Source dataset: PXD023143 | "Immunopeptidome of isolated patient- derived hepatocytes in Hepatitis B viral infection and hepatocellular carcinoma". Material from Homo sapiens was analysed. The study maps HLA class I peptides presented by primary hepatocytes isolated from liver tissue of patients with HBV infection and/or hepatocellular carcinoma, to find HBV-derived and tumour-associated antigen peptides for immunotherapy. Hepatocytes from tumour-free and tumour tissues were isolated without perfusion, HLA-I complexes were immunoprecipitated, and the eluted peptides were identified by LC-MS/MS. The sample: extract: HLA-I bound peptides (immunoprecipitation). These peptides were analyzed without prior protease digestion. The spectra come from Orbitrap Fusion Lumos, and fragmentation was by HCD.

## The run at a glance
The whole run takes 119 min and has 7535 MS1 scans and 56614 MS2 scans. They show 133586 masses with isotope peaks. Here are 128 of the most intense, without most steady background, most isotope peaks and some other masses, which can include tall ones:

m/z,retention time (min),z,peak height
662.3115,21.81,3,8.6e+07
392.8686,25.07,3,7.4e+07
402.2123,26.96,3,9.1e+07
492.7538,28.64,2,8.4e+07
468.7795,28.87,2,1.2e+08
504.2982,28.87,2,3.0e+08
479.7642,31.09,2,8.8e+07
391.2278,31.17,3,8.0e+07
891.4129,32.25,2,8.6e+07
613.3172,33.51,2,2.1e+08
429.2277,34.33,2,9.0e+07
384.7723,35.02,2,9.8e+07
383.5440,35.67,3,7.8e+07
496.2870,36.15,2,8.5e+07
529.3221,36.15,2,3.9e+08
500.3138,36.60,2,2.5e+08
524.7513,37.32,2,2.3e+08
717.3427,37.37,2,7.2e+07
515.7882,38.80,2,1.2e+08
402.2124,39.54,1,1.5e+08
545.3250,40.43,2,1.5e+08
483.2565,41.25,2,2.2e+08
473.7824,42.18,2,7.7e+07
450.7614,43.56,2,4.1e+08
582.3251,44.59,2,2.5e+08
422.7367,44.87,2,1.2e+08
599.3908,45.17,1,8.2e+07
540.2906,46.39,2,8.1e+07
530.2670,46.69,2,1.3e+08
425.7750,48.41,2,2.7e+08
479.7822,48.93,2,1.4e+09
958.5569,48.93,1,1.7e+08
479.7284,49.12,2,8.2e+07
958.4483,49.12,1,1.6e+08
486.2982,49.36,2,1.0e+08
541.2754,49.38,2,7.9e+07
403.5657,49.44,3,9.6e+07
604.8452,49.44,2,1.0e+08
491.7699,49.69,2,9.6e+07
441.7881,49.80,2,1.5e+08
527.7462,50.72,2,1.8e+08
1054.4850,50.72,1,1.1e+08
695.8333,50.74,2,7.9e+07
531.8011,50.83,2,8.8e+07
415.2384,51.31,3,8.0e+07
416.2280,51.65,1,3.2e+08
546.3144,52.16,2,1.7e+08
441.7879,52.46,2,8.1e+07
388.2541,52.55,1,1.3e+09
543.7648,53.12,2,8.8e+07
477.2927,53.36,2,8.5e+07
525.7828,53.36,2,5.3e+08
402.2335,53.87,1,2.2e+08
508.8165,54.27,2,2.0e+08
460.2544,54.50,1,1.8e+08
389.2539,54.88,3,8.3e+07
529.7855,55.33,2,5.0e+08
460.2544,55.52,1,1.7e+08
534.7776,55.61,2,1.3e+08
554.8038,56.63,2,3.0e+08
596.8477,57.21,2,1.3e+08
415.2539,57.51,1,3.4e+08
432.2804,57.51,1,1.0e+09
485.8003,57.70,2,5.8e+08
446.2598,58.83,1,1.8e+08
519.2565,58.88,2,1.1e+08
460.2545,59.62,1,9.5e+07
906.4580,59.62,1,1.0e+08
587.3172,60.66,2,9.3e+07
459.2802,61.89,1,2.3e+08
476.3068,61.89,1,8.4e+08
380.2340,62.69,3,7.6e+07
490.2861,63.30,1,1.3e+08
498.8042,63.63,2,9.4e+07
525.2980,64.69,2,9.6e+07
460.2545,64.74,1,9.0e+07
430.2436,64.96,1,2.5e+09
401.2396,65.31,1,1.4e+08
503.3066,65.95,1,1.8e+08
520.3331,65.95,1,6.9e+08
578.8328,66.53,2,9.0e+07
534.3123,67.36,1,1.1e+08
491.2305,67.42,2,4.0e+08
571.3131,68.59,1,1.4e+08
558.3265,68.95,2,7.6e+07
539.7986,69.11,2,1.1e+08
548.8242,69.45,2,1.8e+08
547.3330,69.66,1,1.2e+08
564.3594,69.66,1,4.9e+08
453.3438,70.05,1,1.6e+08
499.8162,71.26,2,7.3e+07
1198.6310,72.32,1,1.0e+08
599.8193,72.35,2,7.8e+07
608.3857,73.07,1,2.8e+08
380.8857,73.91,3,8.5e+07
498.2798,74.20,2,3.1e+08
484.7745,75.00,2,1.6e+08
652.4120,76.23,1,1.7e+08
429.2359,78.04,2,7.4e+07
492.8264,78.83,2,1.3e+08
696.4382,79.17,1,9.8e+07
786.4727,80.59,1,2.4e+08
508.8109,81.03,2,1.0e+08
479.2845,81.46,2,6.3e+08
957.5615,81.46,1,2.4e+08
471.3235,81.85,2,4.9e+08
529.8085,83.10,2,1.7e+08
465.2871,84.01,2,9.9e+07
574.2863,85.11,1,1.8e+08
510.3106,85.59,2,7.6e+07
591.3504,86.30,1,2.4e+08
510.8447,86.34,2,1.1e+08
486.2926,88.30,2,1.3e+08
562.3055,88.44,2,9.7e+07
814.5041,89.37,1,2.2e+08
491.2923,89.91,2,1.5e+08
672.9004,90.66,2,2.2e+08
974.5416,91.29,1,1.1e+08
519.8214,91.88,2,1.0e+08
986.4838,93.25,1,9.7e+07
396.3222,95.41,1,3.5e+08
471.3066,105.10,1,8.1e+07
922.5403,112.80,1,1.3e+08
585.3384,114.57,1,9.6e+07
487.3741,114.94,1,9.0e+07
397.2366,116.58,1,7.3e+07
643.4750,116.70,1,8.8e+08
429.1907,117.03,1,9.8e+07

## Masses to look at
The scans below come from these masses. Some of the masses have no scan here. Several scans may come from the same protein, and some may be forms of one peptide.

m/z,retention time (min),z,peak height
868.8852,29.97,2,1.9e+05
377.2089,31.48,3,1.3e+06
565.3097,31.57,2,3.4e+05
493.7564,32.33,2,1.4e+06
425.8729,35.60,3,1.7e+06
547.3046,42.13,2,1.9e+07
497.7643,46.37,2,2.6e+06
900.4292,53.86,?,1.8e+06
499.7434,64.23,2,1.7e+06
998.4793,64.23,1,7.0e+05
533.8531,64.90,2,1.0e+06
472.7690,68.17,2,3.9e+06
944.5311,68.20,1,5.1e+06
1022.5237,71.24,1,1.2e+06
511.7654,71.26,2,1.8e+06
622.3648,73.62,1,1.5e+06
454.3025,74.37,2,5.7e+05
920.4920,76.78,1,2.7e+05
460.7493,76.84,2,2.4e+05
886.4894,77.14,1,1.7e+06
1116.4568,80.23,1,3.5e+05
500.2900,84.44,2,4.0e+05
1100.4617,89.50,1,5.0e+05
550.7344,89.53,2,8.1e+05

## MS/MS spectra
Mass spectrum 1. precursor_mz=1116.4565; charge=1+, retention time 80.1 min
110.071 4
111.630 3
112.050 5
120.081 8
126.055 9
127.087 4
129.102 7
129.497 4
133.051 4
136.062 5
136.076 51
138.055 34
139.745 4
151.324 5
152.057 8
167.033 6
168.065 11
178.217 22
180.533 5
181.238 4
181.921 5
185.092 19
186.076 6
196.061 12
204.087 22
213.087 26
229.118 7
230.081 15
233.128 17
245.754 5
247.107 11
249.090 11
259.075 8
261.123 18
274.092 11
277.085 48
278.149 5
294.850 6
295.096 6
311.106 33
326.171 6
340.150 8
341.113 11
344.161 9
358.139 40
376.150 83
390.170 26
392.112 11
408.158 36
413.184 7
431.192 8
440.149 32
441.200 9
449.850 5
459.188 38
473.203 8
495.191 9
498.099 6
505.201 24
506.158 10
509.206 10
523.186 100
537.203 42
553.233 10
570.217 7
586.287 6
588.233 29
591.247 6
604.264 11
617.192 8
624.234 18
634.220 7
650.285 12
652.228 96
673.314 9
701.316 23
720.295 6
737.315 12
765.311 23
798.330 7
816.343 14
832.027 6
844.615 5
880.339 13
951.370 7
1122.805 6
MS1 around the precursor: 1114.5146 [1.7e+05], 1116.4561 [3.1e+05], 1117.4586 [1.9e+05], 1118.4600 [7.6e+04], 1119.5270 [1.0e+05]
First choice: DPYM[+15.9949]EIDAF
Certainty: firm
From: Lipopolysaccharide-binding protein (LBP, P18428)
Peak labels: b2 +DP = 213.087; b3 +Y = 376.150; b4 +M[+15.9949] = 523.186; b5 +E = 652.228; b6 +I = 765.311; b7 +D = 880.339; b8 +A = 951.370; b4-CH4SO = 459.188; b5-CH4SO = 588.233; b5-H2O = 634.220; b6-CH4SO = 701.316; b7-CH4SO = 816.343; a2 = 185.092; a4 = 495.191; a5 = 624.234; a6 = 737.315; int(M[+15.9949]EI) = 390.170; int(PYM[+15.9949]) = 408.158; int(YM[+15.9949]E) = 440.149; int(PYM[+15.9949]E) = 537.203; int(YM[+15.9949]EI) = 553.233; int(PYM[+15.9949]EI) = 650.285; F immonium = 120.081; Y immonium = 136.076

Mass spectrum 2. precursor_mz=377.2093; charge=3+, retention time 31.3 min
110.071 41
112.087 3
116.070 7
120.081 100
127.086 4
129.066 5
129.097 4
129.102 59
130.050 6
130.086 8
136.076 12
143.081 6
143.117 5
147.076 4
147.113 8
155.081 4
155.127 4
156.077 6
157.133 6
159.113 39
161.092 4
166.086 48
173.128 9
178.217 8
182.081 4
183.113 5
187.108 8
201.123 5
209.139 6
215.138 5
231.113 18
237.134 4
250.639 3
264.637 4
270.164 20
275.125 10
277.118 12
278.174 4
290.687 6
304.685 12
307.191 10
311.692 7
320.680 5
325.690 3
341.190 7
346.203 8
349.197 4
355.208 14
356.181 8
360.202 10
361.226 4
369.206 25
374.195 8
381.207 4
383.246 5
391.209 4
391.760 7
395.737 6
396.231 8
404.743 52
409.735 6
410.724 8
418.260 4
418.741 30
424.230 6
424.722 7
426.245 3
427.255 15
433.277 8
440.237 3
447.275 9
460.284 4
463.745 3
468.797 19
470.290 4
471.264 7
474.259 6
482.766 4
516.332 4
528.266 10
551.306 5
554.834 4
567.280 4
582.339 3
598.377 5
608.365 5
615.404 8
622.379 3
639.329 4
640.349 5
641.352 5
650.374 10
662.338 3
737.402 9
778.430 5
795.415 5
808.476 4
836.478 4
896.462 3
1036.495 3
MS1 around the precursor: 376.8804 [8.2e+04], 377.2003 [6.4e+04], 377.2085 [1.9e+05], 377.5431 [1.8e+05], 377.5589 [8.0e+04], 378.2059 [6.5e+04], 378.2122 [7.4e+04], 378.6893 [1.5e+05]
First choice: SVKRHEVQF
Certainty: firm
From: Tectonic-3 (TCTN3, Q6NUS6)
Peak labels: y1 +F = 166.086; b2 +SV = 187.108; b5 +KRH = 608.365; b5++ = 304.685; b6 +E = 737.402; b6++ = 369.206; b7 +V = 836.478; b7++ = 418.741; b8++ +Q = 482.766; y2-NH3 = 277.118; y7-NH3++ = 463.745; b6-H2O++ = 360.202; b7-H2O++ = 409.735; b8-NH3++ = 474.259; a2 = 159.113; a7 = 808.476; int(KRHE) = 551.306; H immonium = 110.071; R-NH3 immonium = 112.087; F immonium = 120.081

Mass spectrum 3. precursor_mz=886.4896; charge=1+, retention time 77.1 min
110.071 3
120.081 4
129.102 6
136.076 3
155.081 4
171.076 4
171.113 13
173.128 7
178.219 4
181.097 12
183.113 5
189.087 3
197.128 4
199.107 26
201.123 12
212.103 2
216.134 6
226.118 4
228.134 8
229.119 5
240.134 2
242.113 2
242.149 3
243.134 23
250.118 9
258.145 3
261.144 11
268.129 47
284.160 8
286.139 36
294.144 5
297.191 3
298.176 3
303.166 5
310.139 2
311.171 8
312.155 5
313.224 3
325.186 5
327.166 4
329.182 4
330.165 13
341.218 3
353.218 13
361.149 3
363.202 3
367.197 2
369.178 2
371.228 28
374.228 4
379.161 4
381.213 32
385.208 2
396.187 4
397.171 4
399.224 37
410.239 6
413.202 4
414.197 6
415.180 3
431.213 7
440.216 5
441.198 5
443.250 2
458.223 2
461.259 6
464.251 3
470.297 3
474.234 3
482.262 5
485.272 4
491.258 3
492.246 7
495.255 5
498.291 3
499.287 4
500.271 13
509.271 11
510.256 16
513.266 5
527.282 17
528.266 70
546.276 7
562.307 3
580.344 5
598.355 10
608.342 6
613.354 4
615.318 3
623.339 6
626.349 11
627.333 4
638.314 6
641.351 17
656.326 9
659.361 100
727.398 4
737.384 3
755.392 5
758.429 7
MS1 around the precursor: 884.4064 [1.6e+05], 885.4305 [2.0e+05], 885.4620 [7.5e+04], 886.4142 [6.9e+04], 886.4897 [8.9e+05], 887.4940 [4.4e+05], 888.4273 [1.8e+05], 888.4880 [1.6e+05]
First choice: GAVPTSLEL
Certainty: firm
From: Tectonic-3 (TCTN3, Q6NUS6)
Peak labels: y2 +EL = 261.144; y3 +L = 374.228; y4 +S = 461.259; y5 +T = 562.307; y6 +P = 659.361; y7 +V = 758.429; b3 +GAV = 228.134; b4 +P = 325.186; b6 +TS = 513.266; b7 +L = 626.349; b8 +E = 755.392; y2-H2O = 243.134; y4-H2O = 443.250; y6-H2O = 641.351; b6-H2O = 495.255; b7-H2O = 608.342; b8-H2O = 737.384; a4 = 297.191; a6 = 485.272; a7 = 598.355; a8 = 727.398; int(PTS-H2O) = 268.129; int(PTS) = 286.139; int(VPT) = 298.176; int(SLE-H2O) = 312.155; int(SLE) = 330.165; int(VPTS) = 385.208; int(PTSL) = 399.224; int(TSLE) = 431.213; int(PTSLE) = 528.266

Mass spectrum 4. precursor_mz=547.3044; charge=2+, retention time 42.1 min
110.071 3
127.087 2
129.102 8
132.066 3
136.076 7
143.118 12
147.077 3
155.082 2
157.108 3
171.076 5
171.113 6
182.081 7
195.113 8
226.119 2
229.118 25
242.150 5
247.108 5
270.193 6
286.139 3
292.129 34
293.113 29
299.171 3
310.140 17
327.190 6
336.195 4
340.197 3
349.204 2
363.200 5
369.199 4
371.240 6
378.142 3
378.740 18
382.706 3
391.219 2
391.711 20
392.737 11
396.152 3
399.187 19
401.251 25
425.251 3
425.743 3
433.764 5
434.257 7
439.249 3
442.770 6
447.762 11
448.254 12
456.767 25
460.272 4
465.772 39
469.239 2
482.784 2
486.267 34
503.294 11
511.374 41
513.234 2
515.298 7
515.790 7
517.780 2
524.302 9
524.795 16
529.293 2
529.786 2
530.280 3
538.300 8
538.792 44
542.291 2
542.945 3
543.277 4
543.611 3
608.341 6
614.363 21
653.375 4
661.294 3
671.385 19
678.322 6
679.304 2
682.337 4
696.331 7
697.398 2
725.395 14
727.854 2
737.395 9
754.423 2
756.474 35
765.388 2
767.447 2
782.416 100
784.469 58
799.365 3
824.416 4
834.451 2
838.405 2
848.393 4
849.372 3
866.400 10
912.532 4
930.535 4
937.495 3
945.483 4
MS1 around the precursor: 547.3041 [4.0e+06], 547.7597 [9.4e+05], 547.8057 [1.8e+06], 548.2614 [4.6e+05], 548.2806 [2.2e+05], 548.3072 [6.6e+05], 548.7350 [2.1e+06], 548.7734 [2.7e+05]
First choice: RITDKGLQY
Certainty: firm
From: Lipopolysaccharide-binding protein (LBP, P18428)
Peak labels: y1 +Y = 182.081; y2 +Q = 310.140; y5 +KGL = 608.341; y7 +TD = 824.416; y8 +I = 937.495; b2 +RI = 270.193; b3 +T = 371.240; b4 +D = 486.267; b5 +K = 614.363; b6 +G = 671.385; b6++ = 336.195; b7 +L = 784.469; b7++ = 392.737; b8 +Q = 912.532; b8++ = 456.767; y2-H2O = 292.129; y2-NH3 = 293.113; b4-NH3 = 469.239; b5-NH3++ = 299.171; b6-H2O = 653.375; b6-H2O++ = 327.190; b7-NH3 = 767.447; b8-H2O++ = 447.762; b8-NH3++ = 448.254; a7 = 756.474; p-H2O++ = 538.300; p-NH3++ = 538.792; Y immonium = 136.076

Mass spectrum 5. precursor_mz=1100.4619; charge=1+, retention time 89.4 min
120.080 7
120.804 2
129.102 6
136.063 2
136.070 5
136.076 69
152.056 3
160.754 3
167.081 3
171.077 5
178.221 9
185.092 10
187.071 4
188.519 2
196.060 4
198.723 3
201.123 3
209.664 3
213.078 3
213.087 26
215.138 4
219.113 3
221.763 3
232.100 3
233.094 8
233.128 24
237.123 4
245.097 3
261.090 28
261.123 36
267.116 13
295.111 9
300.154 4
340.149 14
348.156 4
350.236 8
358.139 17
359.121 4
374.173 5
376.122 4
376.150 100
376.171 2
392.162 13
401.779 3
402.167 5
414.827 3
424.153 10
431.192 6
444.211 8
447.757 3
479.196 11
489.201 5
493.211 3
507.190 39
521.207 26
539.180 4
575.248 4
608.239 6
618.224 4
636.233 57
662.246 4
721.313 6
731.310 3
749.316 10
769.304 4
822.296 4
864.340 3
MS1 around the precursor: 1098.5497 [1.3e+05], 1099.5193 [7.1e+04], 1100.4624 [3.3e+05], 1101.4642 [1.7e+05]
Relative to scan 1, this peptide measures about 15.99 Da lighter. Shared peaks include scan 1's b2 and b3. Moved by the same mass: scan 1's b4 to 507.190, b5 to 636.233, b6 to 749.316, b7 to 864.340.
First choice: DPYMEIDAF
Certainty: firm
From: Lipopolysaccharide-binding protein (LBP, P18428)
Peak labels: y2 +AF = 237.123; b2 +DP = 213.087; b3 +Y = 376.150; b4 +M = 507.190; b5 +E = 636.233; b6 +I = 749.316; b7 +D = 864.340; y2-H2O = 219.113; b5-H2O = 618.224; b6-H2O = 731.310; a2 = 185.092; a3 = 348.156; a4 = 479.196; a5 = 608.239; int(DA) = 187.071; int(ME-CO) = 233.094; int(PY-CO) = 233.128; int(ME) = 261.090; int(PY) = 261.123; int(YM-CO) = 267.116; int(YM) = 295.111; int(IDA) = 300.154; int(MEI) = 374.173; int(PYM) = 392.162; int(YME) = 424.153; int(MEID) = 489.201; int(PYME) = 521.207; F immonium = 120.080; Y immonium = 136.076

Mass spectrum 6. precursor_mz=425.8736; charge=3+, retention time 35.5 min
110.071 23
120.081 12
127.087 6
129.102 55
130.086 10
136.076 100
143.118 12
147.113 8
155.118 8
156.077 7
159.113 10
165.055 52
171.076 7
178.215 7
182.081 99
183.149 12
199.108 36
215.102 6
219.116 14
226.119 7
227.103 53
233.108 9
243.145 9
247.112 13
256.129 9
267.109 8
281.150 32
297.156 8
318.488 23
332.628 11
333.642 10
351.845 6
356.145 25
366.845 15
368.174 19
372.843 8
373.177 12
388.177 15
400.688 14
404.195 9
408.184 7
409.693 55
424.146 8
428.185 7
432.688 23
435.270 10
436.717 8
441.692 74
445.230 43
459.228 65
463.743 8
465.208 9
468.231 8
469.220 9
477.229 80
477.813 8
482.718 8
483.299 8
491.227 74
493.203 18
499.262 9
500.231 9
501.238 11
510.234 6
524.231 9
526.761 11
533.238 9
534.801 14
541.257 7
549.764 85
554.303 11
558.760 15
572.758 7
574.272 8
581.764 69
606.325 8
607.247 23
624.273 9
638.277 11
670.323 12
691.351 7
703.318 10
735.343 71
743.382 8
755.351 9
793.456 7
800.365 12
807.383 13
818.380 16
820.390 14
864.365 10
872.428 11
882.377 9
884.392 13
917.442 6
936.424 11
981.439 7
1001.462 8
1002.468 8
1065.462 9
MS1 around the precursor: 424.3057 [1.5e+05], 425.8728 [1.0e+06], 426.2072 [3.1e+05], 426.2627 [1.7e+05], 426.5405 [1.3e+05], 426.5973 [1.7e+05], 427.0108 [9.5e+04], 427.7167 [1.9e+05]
First choice: LPEEHNKM[+15.9949]VY
Certainty: firm
From: Lipopolysaccharide-binding protein (LBP, P18428)
Peak labels: y1 +Y = 182.081; y2 +V = 281.150; y3 +M[+15.9949] = 428.185; y5 +NK = 670.323; y6 +H = 807.383; y6++ = 404.195; y7 +E = 936.424; y8 +E = 1065.462; y8++ = 533.238; y9++ +P = 581.764; y9+++ = 388.177; y5-CH4SO = 606.325; y6-CH4SO = 743.382; y7-CH4SO = 872.428; y8-CH4SO = 1001.462; y8-CH4SO++ = 501.238; y8-H2O++ = 524.231; y9-CH4SO++ = 549.764; y9-H2O++ = 572.758; a2 = 183.149; int(PEE) = 356.145; int(PEEH) = 493.203; int(PEEHN) = 607.247; int(PEEHNK) = 735.343; H immonium = 110.071; Y immonium = 136.076; y8-CH4SO isotope = 1002.468

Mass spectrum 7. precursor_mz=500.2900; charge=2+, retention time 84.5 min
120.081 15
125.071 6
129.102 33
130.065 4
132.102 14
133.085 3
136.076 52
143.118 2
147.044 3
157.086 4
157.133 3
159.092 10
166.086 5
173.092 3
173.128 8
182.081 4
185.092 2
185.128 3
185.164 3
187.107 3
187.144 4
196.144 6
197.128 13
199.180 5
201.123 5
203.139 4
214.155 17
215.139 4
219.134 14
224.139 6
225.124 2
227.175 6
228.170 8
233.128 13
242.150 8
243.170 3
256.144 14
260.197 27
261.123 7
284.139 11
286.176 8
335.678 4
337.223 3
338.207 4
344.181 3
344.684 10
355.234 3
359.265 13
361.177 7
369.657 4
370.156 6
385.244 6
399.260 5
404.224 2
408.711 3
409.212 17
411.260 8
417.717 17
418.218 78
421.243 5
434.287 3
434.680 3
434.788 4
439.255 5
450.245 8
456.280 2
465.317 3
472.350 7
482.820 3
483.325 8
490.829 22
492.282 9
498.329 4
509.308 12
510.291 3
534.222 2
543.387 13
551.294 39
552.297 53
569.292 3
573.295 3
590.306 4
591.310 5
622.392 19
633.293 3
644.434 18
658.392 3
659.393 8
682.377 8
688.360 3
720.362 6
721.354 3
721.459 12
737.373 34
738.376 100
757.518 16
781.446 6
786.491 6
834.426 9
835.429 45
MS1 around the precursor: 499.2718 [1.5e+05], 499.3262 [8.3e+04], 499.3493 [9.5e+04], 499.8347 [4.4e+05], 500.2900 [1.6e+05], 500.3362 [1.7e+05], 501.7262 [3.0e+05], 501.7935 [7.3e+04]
First choice: DPLKDLVSL
Certainty: tentative
From: Nuclear factor 1 C-type (NFIC, P08651), if the peptide is right
Peak labels: y1 +L = 132.102; y2 +S = 219.134; b5 = 569.292; b6 +L = 682.377; b7 +V = 781.446; y2-H2O = 201.123; y7-H2O++ = 385.244; a2 = 185.092
Looks chimeric with: QLLTAIVKL (2+, m/z 499.83): b2 = 242.150; y2 = 260.197; b3 = 355.234; y3 = 359.265; b4 = 456.280; y4 = 472.350; y5 = 543.387; y6 = 644.434; y7 = 757.518

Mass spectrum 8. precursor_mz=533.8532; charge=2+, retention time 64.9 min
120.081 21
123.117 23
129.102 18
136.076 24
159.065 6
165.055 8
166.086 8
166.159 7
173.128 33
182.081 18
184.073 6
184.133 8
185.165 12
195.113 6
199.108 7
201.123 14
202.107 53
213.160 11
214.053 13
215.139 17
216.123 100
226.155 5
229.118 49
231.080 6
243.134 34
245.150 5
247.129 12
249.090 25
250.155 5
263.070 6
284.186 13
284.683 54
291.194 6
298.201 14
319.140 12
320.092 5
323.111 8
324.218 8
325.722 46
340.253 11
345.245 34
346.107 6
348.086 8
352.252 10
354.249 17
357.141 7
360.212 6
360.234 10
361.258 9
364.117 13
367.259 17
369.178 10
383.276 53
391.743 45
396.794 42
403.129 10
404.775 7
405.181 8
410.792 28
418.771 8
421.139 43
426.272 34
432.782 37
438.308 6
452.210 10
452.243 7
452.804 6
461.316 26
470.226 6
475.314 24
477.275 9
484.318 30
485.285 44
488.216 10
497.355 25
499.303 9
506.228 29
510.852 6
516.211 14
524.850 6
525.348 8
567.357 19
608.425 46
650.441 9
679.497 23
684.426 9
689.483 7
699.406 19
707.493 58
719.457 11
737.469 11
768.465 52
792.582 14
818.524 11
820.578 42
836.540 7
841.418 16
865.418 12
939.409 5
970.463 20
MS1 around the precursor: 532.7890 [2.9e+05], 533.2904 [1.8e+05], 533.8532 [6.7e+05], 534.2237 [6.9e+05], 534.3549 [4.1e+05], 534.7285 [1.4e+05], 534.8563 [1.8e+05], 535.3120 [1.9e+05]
First choice: RILPKVLEV
Certainty: firm
From: Cytosolic 10-formyltetrahydrofolate dehydrogenase (ALDH1L1, O75891)
Peak labels: y2 +EV = 247.129; y3 +L = 360.212; y6 +PKV = 684.426; b3 +RIL = 383.276; b5 +PK = 608.425; b6 +V = 707.493; b6++ = 354.249; b7 +L = 820.578; b7++ = 410.792; b8++ +E = 475.314; y2-H2O = 229.118; b6-H2O = 689.483; b6-H2O++ = 345.245; a6 = 679.497; a7 = 792.582; p-H2O++ = 524.850; int(LPKV) = 438.308; p-H2O++ isotope = 525.348

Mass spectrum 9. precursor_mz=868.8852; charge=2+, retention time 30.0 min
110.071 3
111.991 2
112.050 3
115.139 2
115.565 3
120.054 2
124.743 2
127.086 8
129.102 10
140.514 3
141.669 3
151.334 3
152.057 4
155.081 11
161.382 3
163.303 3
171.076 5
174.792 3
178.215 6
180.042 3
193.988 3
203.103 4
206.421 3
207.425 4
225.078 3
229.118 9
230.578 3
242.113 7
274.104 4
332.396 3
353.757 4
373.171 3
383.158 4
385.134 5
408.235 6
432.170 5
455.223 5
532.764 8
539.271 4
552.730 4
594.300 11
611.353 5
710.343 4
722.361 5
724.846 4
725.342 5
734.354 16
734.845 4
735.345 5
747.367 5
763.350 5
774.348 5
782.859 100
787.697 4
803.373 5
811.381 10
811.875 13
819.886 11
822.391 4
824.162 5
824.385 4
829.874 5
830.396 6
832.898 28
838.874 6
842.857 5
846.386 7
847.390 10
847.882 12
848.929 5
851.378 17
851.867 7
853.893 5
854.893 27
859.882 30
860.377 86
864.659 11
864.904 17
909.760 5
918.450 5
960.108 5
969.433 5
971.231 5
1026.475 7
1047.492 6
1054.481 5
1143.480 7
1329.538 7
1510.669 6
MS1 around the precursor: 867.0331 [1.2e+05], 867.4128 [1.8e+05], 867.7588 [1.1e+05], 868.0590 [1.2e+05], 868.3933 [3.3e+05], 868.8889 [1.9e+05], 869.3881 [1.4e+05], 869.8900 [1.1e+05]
First choice: none found

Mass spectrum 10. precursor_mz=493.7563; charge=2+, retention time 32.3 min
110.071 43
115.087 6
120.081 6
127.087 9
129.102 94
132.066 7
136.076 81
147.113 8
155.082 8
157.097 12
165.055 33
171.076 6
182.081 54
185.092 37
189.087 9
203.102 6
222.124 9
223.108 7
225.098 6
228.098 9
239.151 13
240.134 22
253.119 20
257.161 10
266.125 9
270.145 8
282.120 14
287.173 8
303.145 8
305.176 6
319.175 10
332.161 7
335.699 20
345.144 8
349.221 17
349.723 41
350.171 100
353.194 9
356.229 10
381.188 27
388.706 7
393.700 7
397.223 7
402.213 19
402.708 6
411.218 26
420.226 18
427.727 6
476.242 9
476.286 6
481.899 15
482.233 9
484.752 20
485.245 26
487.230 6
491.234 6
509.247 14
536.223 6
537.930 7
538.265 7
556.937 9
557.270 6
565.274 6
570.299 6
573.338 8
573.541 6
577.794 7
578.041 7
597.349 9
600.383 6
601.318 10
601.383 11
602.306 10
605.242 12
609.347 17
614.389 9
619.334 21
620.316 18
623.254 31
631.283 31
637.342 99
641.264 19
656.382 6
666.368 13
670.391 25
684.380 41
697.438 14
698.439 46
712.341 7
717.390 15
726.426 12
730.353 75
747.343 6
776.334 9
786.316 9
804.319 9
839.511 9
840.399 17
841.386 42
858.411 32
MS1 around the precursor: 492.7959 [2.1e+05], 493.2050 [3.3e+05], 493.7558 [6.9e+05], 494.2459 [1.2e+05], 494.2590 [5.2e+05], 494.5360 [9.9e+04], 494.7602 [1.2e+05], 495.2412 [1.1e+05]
First choice: KQVGSHPSF
Certainty: firm
From: Zinc finger MYM-type protein 2 (ZMYM2, Q9UBW7)
Peak labels: y2 +SF = 253.119; y3 +P = 350.171; y4 +H = 487.230; y6 +GS = 631.283; y7 +V = 730.353; y8 +Q = 858.411; b2 +KQ = 257.161; b3 +V = 356.229; b6 +GSH = 637.342; b6++ = 319.175; b8++ +PS = 411.218; y3-H2O = 332.161; y7-H2O = 712.341; y8-H2O = 840.399; y8-NH3 = 841.386; b2-H2O = 239.151; b2-NH3 = 240.134; b6-H2O = 619.334; b6-NH3 = 620.316; b8-H2O++ = 402.213; b8-NH3++ = 402.708; a6 = 609.347; p-H2O++ = 484.752; p-NH3++ = 485.245; int(GSH) = 282.120; int(VGSH) = 381.188; H immonium = 110.071; F immonium = 120.081

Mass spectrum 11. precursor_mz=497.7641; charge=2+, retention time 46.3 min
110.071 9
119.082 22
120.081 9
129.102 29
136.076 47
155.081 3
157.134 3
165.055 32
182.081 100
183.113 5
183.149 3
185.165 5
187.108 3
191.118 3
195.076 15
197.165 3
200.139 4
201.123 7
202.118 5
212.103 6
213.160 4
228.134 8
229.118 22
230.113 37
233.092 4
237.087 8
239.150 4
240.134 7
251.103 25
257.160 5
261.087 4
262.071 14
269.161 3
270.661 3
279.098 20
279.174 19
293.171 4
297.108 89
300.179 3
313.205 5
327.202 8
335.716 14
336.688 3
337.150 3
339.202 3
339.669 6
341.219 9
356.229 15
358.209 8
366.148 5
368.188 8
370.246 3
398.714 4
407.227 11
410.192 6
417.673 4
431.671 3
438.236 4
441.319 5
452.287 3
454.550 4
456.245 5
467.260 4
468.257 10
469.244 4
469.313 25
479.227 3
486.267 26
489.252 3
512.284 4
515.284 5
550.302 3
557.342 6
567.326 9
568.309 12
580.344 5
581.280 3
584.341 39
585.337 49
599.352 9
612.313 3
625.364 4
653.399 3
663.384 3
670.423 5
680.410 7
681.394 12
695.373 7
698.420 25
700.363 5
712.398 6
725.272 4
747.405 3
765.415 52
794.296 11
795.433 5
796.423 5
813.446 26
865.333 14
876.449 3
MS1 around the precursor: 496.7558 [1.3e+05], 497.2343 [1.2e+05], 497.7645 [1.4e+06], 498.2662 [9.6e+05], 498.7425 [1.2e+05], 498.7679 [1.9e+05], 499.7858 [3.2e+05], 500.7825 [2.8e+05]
First choice: TQKQVLDY
Certainty: firm
From: FERM, ARHGEF and pleckstrin domain-containing protein 1 (FARP1, Q9Y4F1)
Peak labels: y1 +Y = 182.081; y2 +D = 297.108; y3 +L = 410.192; y6 +KQV = 765.415; b2 +TQ = 230.113; b3 +K = 358.209; b4 +Q = 486.267; b5 +V = 585.337; b5++ = 293.171; b6 +L = 698.420; b7 +D = 813.446; b7++ = 407.227; y2-H2O = 279.098; y6-H2O = 747.405; y7-NH3 = 876.449; y7-H2O++ = 438.236; b2-H2O = 212.103; b4-H2O = 468.257; b4-NH3 = 469.244; b5-H2O = 567.326; b5-NH3 = 568.309; b6-H2O = 680.410; b6-NH3 = 681.394; b7-H2O = 795.433; b7-NH3 = 796.423; b7-NH3++ = 398.714; a2 = 202.118; a5 = 557.342; a6 = 670.423; p-NH3++ = 489.252; int(VL-CO) = 185.165; int(QV-CO) = 200.139; int(LD-CO) = 201.123; int(VL) = 213.160; int(QV) = 228.134; int(LD) = 229.118; int(QK) = 257.160; int(QVL) = 341.219; int(KQV) = 356.229; int(QVLD) = 456.245; int(KQVL) = 469.313; Y immonium = 136.076

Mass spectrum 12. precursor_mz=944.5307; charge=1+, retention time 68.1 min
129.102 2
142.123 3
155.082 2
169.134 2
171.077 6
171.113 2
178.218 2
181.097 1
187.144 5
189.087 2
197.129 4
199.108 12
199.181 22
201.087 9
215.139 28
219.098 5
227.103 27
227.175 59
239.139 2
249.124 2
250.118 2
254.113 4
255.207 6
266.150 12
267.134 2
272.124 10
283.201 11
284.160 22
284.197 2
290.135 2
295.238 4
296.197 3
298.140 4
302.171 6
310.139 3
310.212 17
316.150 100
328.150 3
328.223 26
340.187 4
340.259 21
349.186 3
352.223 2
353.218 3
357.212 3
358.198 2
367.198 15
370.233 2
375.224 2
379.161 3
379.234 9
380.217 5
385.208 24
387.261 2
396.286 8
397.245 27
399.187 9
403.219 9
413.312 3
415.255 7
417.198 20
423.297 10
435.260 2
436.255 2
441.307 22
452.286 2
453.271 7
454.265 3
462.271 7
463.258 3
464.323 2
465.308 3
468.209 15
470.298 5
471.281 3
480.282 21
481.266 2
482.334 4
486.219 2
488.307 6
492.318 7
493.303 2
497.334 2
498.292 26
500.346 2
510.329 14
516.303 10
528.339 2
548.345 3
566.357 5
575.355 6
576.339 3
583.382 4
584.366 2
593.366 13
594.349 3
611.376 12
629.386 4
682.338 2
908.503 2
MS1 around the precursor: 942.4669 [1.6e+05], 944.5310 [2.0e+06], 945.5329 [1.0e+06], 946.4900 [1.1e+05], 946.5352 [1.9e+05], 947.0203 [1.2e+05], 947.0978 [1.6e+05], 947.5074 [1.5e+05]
First choice: LLLTSTPEA
Certainty: firm
From: Lipopolysaccharide-binding protein (LBP, P18428)
Peak labels: y2 +EA = 219.098; y3 +P = 316.150; y4 +T = 417.198; b2 +LL = 227.175; b3 +L = 340.259; b4 +T = 441.307; b5 +S = 528.339; b6 +T = 629.386; y2-H2O = 201.087; y3-H2O = 298.140; y4-H2O = 399.187; y5-H2O = 486.219; b4-H2O = 423.297; b5-H2O = 510.329; b6-H2O = 611.376; a2 = 199.181; a4 = 413.312; a5 = 500.346; int(TST-H2O) = 272.124; int(LTS-H2O) = 284.160; int(TST) = 290.135; int(LTS) = 302.171; int(TPE-H2O) = 310.139; int(LLT-H2O) = 310.212; int(TPE) = 328.150; int(LLT) = 328.223; int(LTST) = 403.219; int(LLTS) = 415.255

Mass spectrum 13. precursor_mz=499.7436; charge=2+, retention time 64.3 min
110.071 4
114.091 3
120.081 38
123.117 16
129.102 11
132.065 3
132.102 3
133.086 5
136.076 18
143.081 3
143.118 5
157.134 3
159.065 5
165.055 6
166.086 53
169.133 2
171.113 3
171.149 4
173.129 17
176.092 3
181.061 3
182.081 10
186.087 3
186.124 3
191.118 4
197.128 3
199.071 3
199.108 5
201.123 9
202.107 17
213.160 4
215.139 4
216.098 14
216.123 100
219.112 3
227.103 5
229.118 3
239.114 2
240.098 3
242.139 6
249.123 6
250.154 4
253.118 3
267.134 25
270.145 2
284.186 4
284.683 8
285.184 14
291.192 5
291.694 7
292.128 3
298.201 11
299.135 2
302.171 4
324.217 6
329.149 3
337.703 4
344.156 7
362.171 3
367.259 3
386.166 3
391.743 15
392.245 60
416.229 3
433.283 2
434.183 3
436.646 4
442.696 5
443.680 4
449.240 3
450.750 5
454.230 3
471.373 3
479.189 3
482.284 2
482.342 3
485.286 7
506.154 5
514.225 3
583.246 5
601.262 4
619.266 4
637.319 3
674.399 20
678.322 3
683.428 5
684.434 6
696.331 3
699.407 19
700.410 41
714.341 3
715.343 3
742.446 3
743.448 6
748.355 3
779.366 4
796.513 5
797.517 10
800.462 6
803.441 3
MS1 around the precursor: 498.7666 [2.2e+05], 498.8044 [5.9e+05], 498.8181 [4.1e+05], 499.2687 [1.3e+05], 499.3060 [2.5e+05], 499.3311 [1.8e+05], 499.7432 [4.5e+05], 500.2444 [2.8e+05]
First choice: SQQSTSLTF
Certainty: firm
From: FERM, ARHGEF and pleckstrin domain-containing protein 1 (FARP1, Q9Y4F1)
Peak labels: y1 +F = 166.086; y2 +T = 267.134; b2 +SQ = 216.098; b3 +Q = 344.156; b6 +STS = 619.266; y2-H2O = 249.123; y4-H2O = 449.240; y6-H2O = 637.319; b2-NH3 = 199.071; b5-H2O = 514.225; b6-H2O = 601.262; b7-H2O = 714.341; int(TSL) = 302.171; F immonium = 120.081

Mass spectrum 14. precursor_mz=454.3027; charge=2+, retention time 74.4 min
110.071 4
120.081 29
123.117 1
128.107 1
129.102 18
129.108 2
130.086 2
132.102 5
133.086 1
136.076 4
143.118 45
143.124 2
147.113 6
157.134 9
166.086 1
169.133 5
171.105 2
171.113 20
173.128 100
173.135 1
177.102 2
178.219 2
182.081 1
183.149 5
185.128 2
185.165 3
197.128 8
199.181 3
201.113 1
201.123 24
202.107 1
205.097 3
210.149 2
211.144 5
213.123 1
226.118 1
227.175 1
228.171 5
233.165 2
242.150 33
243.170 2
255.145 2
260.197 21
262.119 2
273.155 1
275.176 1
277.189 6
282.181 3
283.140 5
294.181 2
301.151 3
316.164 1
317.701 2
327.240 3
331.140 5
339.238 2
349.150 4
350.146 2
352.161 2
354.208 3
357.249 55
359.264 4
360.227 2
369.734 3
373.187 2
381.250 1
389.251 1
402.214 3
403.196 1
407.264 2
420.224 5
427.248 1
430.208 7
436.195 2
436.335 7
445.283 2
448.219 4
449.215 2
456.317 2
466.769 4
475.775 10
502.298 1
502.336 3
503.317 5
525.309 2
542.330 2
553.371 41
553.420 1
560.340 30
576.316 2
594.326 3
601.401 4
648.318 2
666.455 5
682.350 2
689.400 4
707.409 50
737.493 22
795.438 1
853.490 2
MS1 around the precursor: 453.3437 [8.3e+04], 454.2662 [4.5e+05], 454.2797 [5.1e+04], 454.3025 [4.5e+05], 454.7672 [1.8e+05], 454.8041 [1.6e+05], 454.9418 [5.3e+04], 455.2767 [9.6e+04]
First choice: GIAIPVPIK
Certainty: firm
From: 5-hydroxytryptamine receptor 2B (HTR2B, P41595)
Peak labels: y1 +K = 147.113; y2 +I = 260.197; y3 +P = 357.249; y4 +V = 456.317; y5 +P = 553.371; y5++ = 277.189; y6 +I = 666.455; y7 +A = 737.493; b2 +GI = 171.113; b3 +A = 242.150; y1-H2O = 129.102; y1-NH3 = 130.086; y2-NH3 = 243.170; y3-H2O = 339.238; a2 = 143.118; int(AIP) = 282.181; int(PVP) = 294.181; int(AIPV) = 381.250; int(IPVP) = 407.264

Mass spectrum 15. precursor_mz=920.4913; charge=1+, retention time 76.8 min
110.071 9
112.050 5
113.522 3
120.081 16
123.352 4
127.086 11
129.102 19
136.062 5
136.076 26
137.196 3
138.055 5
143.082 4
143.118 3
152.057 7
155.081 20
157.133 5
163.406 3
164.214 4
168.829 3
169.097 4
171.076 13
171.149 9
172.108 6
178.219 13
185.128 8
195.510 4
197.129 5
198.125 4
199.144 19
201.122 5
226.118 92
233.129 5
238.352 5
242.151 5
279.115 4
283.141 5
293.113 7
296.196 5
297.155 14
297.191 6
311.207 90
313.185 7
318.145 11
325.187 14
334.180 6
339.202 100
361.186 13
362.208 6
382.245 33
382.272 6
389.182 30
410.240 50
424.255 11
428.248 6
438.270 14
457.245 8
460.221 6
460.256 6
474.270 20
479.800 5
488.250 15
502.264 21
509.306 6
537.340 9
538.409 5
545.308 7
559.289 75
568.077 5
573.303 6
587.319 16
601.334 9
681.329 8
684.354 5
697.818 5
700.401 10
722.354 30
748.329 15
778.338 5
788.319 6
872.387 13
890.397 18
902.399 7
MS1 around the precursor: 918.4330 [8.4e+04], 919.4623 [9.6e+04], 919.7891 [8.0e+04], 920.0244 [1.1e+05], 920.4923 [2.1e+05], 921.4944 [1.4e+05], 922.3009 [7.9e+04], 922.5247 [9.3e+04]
First choice: VVYPGAIAM
Certainty: firm
From: Transcription factor SOX-5 (SOX5, P35711)
Peak labels: y3 +IAM = 334.180; y6 +PGA = 559.289; y7 +Y = 722.354; b2 +VV = 199.144; b3 +Y = 362.208; b6 +PGA = 587.319; b7 +I = 700.401; a2 = 171.149; Y immonium = 136.076

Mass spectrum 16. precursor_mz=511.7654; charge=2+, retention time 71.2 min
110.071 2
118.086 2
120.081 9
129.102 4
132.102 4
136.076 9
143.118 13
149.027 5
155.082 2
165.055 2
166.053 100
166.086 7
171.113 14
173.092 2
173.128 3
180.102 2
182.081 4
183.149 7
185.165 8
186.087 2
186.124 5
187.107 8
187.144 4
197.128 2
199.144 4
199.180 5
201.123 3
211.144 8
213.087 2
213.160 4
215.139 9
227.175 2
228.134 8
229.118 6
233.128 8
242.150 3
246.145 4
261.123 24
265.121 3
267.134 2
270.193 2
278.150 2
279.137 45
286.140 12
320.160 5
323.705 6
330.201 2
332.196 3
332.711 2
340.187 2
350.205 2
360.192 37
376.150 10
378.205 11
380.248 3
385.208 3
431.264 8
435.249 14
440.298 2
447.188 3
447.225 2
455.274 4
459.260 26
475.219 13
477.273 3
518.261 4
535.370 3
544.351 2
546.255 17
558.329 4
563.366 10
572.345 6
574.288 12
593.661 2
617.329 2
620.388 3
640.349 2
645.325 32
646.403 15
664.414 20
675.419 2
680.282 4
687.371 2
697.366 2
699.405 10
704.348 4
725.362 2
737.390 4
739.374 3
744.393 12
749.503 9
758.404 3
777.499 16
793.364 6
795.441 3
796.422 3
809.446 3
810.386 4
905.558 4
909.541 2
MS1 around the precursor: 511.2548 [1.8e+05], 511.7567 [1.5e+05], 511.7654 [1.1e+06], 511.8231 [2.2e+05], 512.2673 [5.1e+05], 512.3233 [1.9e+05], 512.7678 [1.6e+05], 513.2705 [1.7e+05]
First choice: VADPYVVIM[+15.9949]
Certainty: firm
From: Cleavage and polyadenylation specificity factor subunit 1 (CPSF1, Q10570)
Peak labels: y1 +M[+15.9949] = 166.053; y2 +I = 279.137; y3 +V = 378.205; y4 +V = 477.273; y6 +PY = 737.390; b2 +VA = 171.113; b3 +D = 286.140; b5 +PY = 546.255; b6 +V = 645.325; b7 +V = 744.393; y2-CH4SO = 215.139; y4-H2O = 459.260; a2 = 143.118; a5 = 518.261; a6 = 617.329; int(PYV) = 360.192; int(DPY) = 376.150; int(ADPY) = 447.188; int(DPYV) = 475.219; int(PYVVI) = 572.345; Y immonium = 136.076

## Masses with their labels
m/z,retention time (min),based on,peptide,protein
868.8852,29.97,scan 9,no label,-
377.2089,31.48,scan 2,SVKRHEVQF,TCTN3
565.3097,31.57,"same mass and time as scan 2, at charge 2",SVKRHEVQF,TCTN3
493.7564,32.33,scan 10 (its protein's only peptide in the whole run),KQVGSHPSF,ZMYM2 (rests on one peptide)
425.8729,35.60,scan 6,LPEEHNKM[+15.9949]VY,LBP
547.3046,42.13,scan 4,RITDKGLQY,LBP
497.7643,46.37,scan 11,TQKQVLDY,FARP1
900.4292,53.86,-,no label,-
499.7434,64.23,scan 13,SQQSTSLTF,FARP1
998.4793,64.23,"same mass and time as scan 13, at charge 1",SQQSTSLTF,FARP1
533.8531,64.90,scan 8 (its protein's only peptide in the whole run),RILPKVLEV,ALDH1L1 (rests on one peptide)
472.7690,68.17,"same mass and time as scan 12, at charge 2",LLLTSTPEA,LBP
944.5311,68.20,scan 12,LLLTSTPEA,LBP
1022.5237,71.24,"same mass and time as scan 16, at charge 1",VADPYVVIM[+15.9949],CPSF1
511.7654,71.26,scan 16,VADPYVVIM[+15.9949],CPSF1
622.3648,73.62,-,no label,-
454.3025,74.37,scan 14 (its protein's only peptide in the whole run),GIAIPVPIK,HTR2B (rests on one peptide)
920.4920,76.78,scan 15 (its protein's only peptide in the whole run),VVYPGAIAM,SOX5 (rests on one peptide)
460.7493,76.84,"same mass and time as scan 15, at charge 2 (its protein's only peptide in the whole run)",VVYPGAIAM,SOX5 (rests on one peptide)
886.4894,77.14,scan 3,GAVPTSLEL,TCTN3
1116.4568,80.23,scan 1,DPYM[+15.9949]EIDAF,LBP
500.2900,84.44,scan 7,DPLKDLVSL (uncertain),"NFIC, if the peptide is right"
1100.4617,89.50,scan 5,DPYMEIDAF,LBP
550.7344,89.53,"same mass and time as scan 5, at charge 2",DPYMEIDAF,LBP

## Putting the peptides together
- Scans 1, 4, 5, 6 and 12: 4 peptides of Lipopolysaccharide-binding protein (LBP, P18428). These scans cover residues 15-23, 33-41, 269-278 and 359-367 of its 481 residues.
- Scans 2 and 3: 2 peptides of Tectonic-3 (TCTN3, Q6NUS6). These scans cover residues 30-38 and 414-422 of its 607 residues.
- Scans 11 and 13: 2 peptides of FERM, ARHGEF and pleckstrin domain-containing protein 1 (FARP1, Q9Y4F1). These scans cover residues 343-350 and 389-397 of its 1045 residues.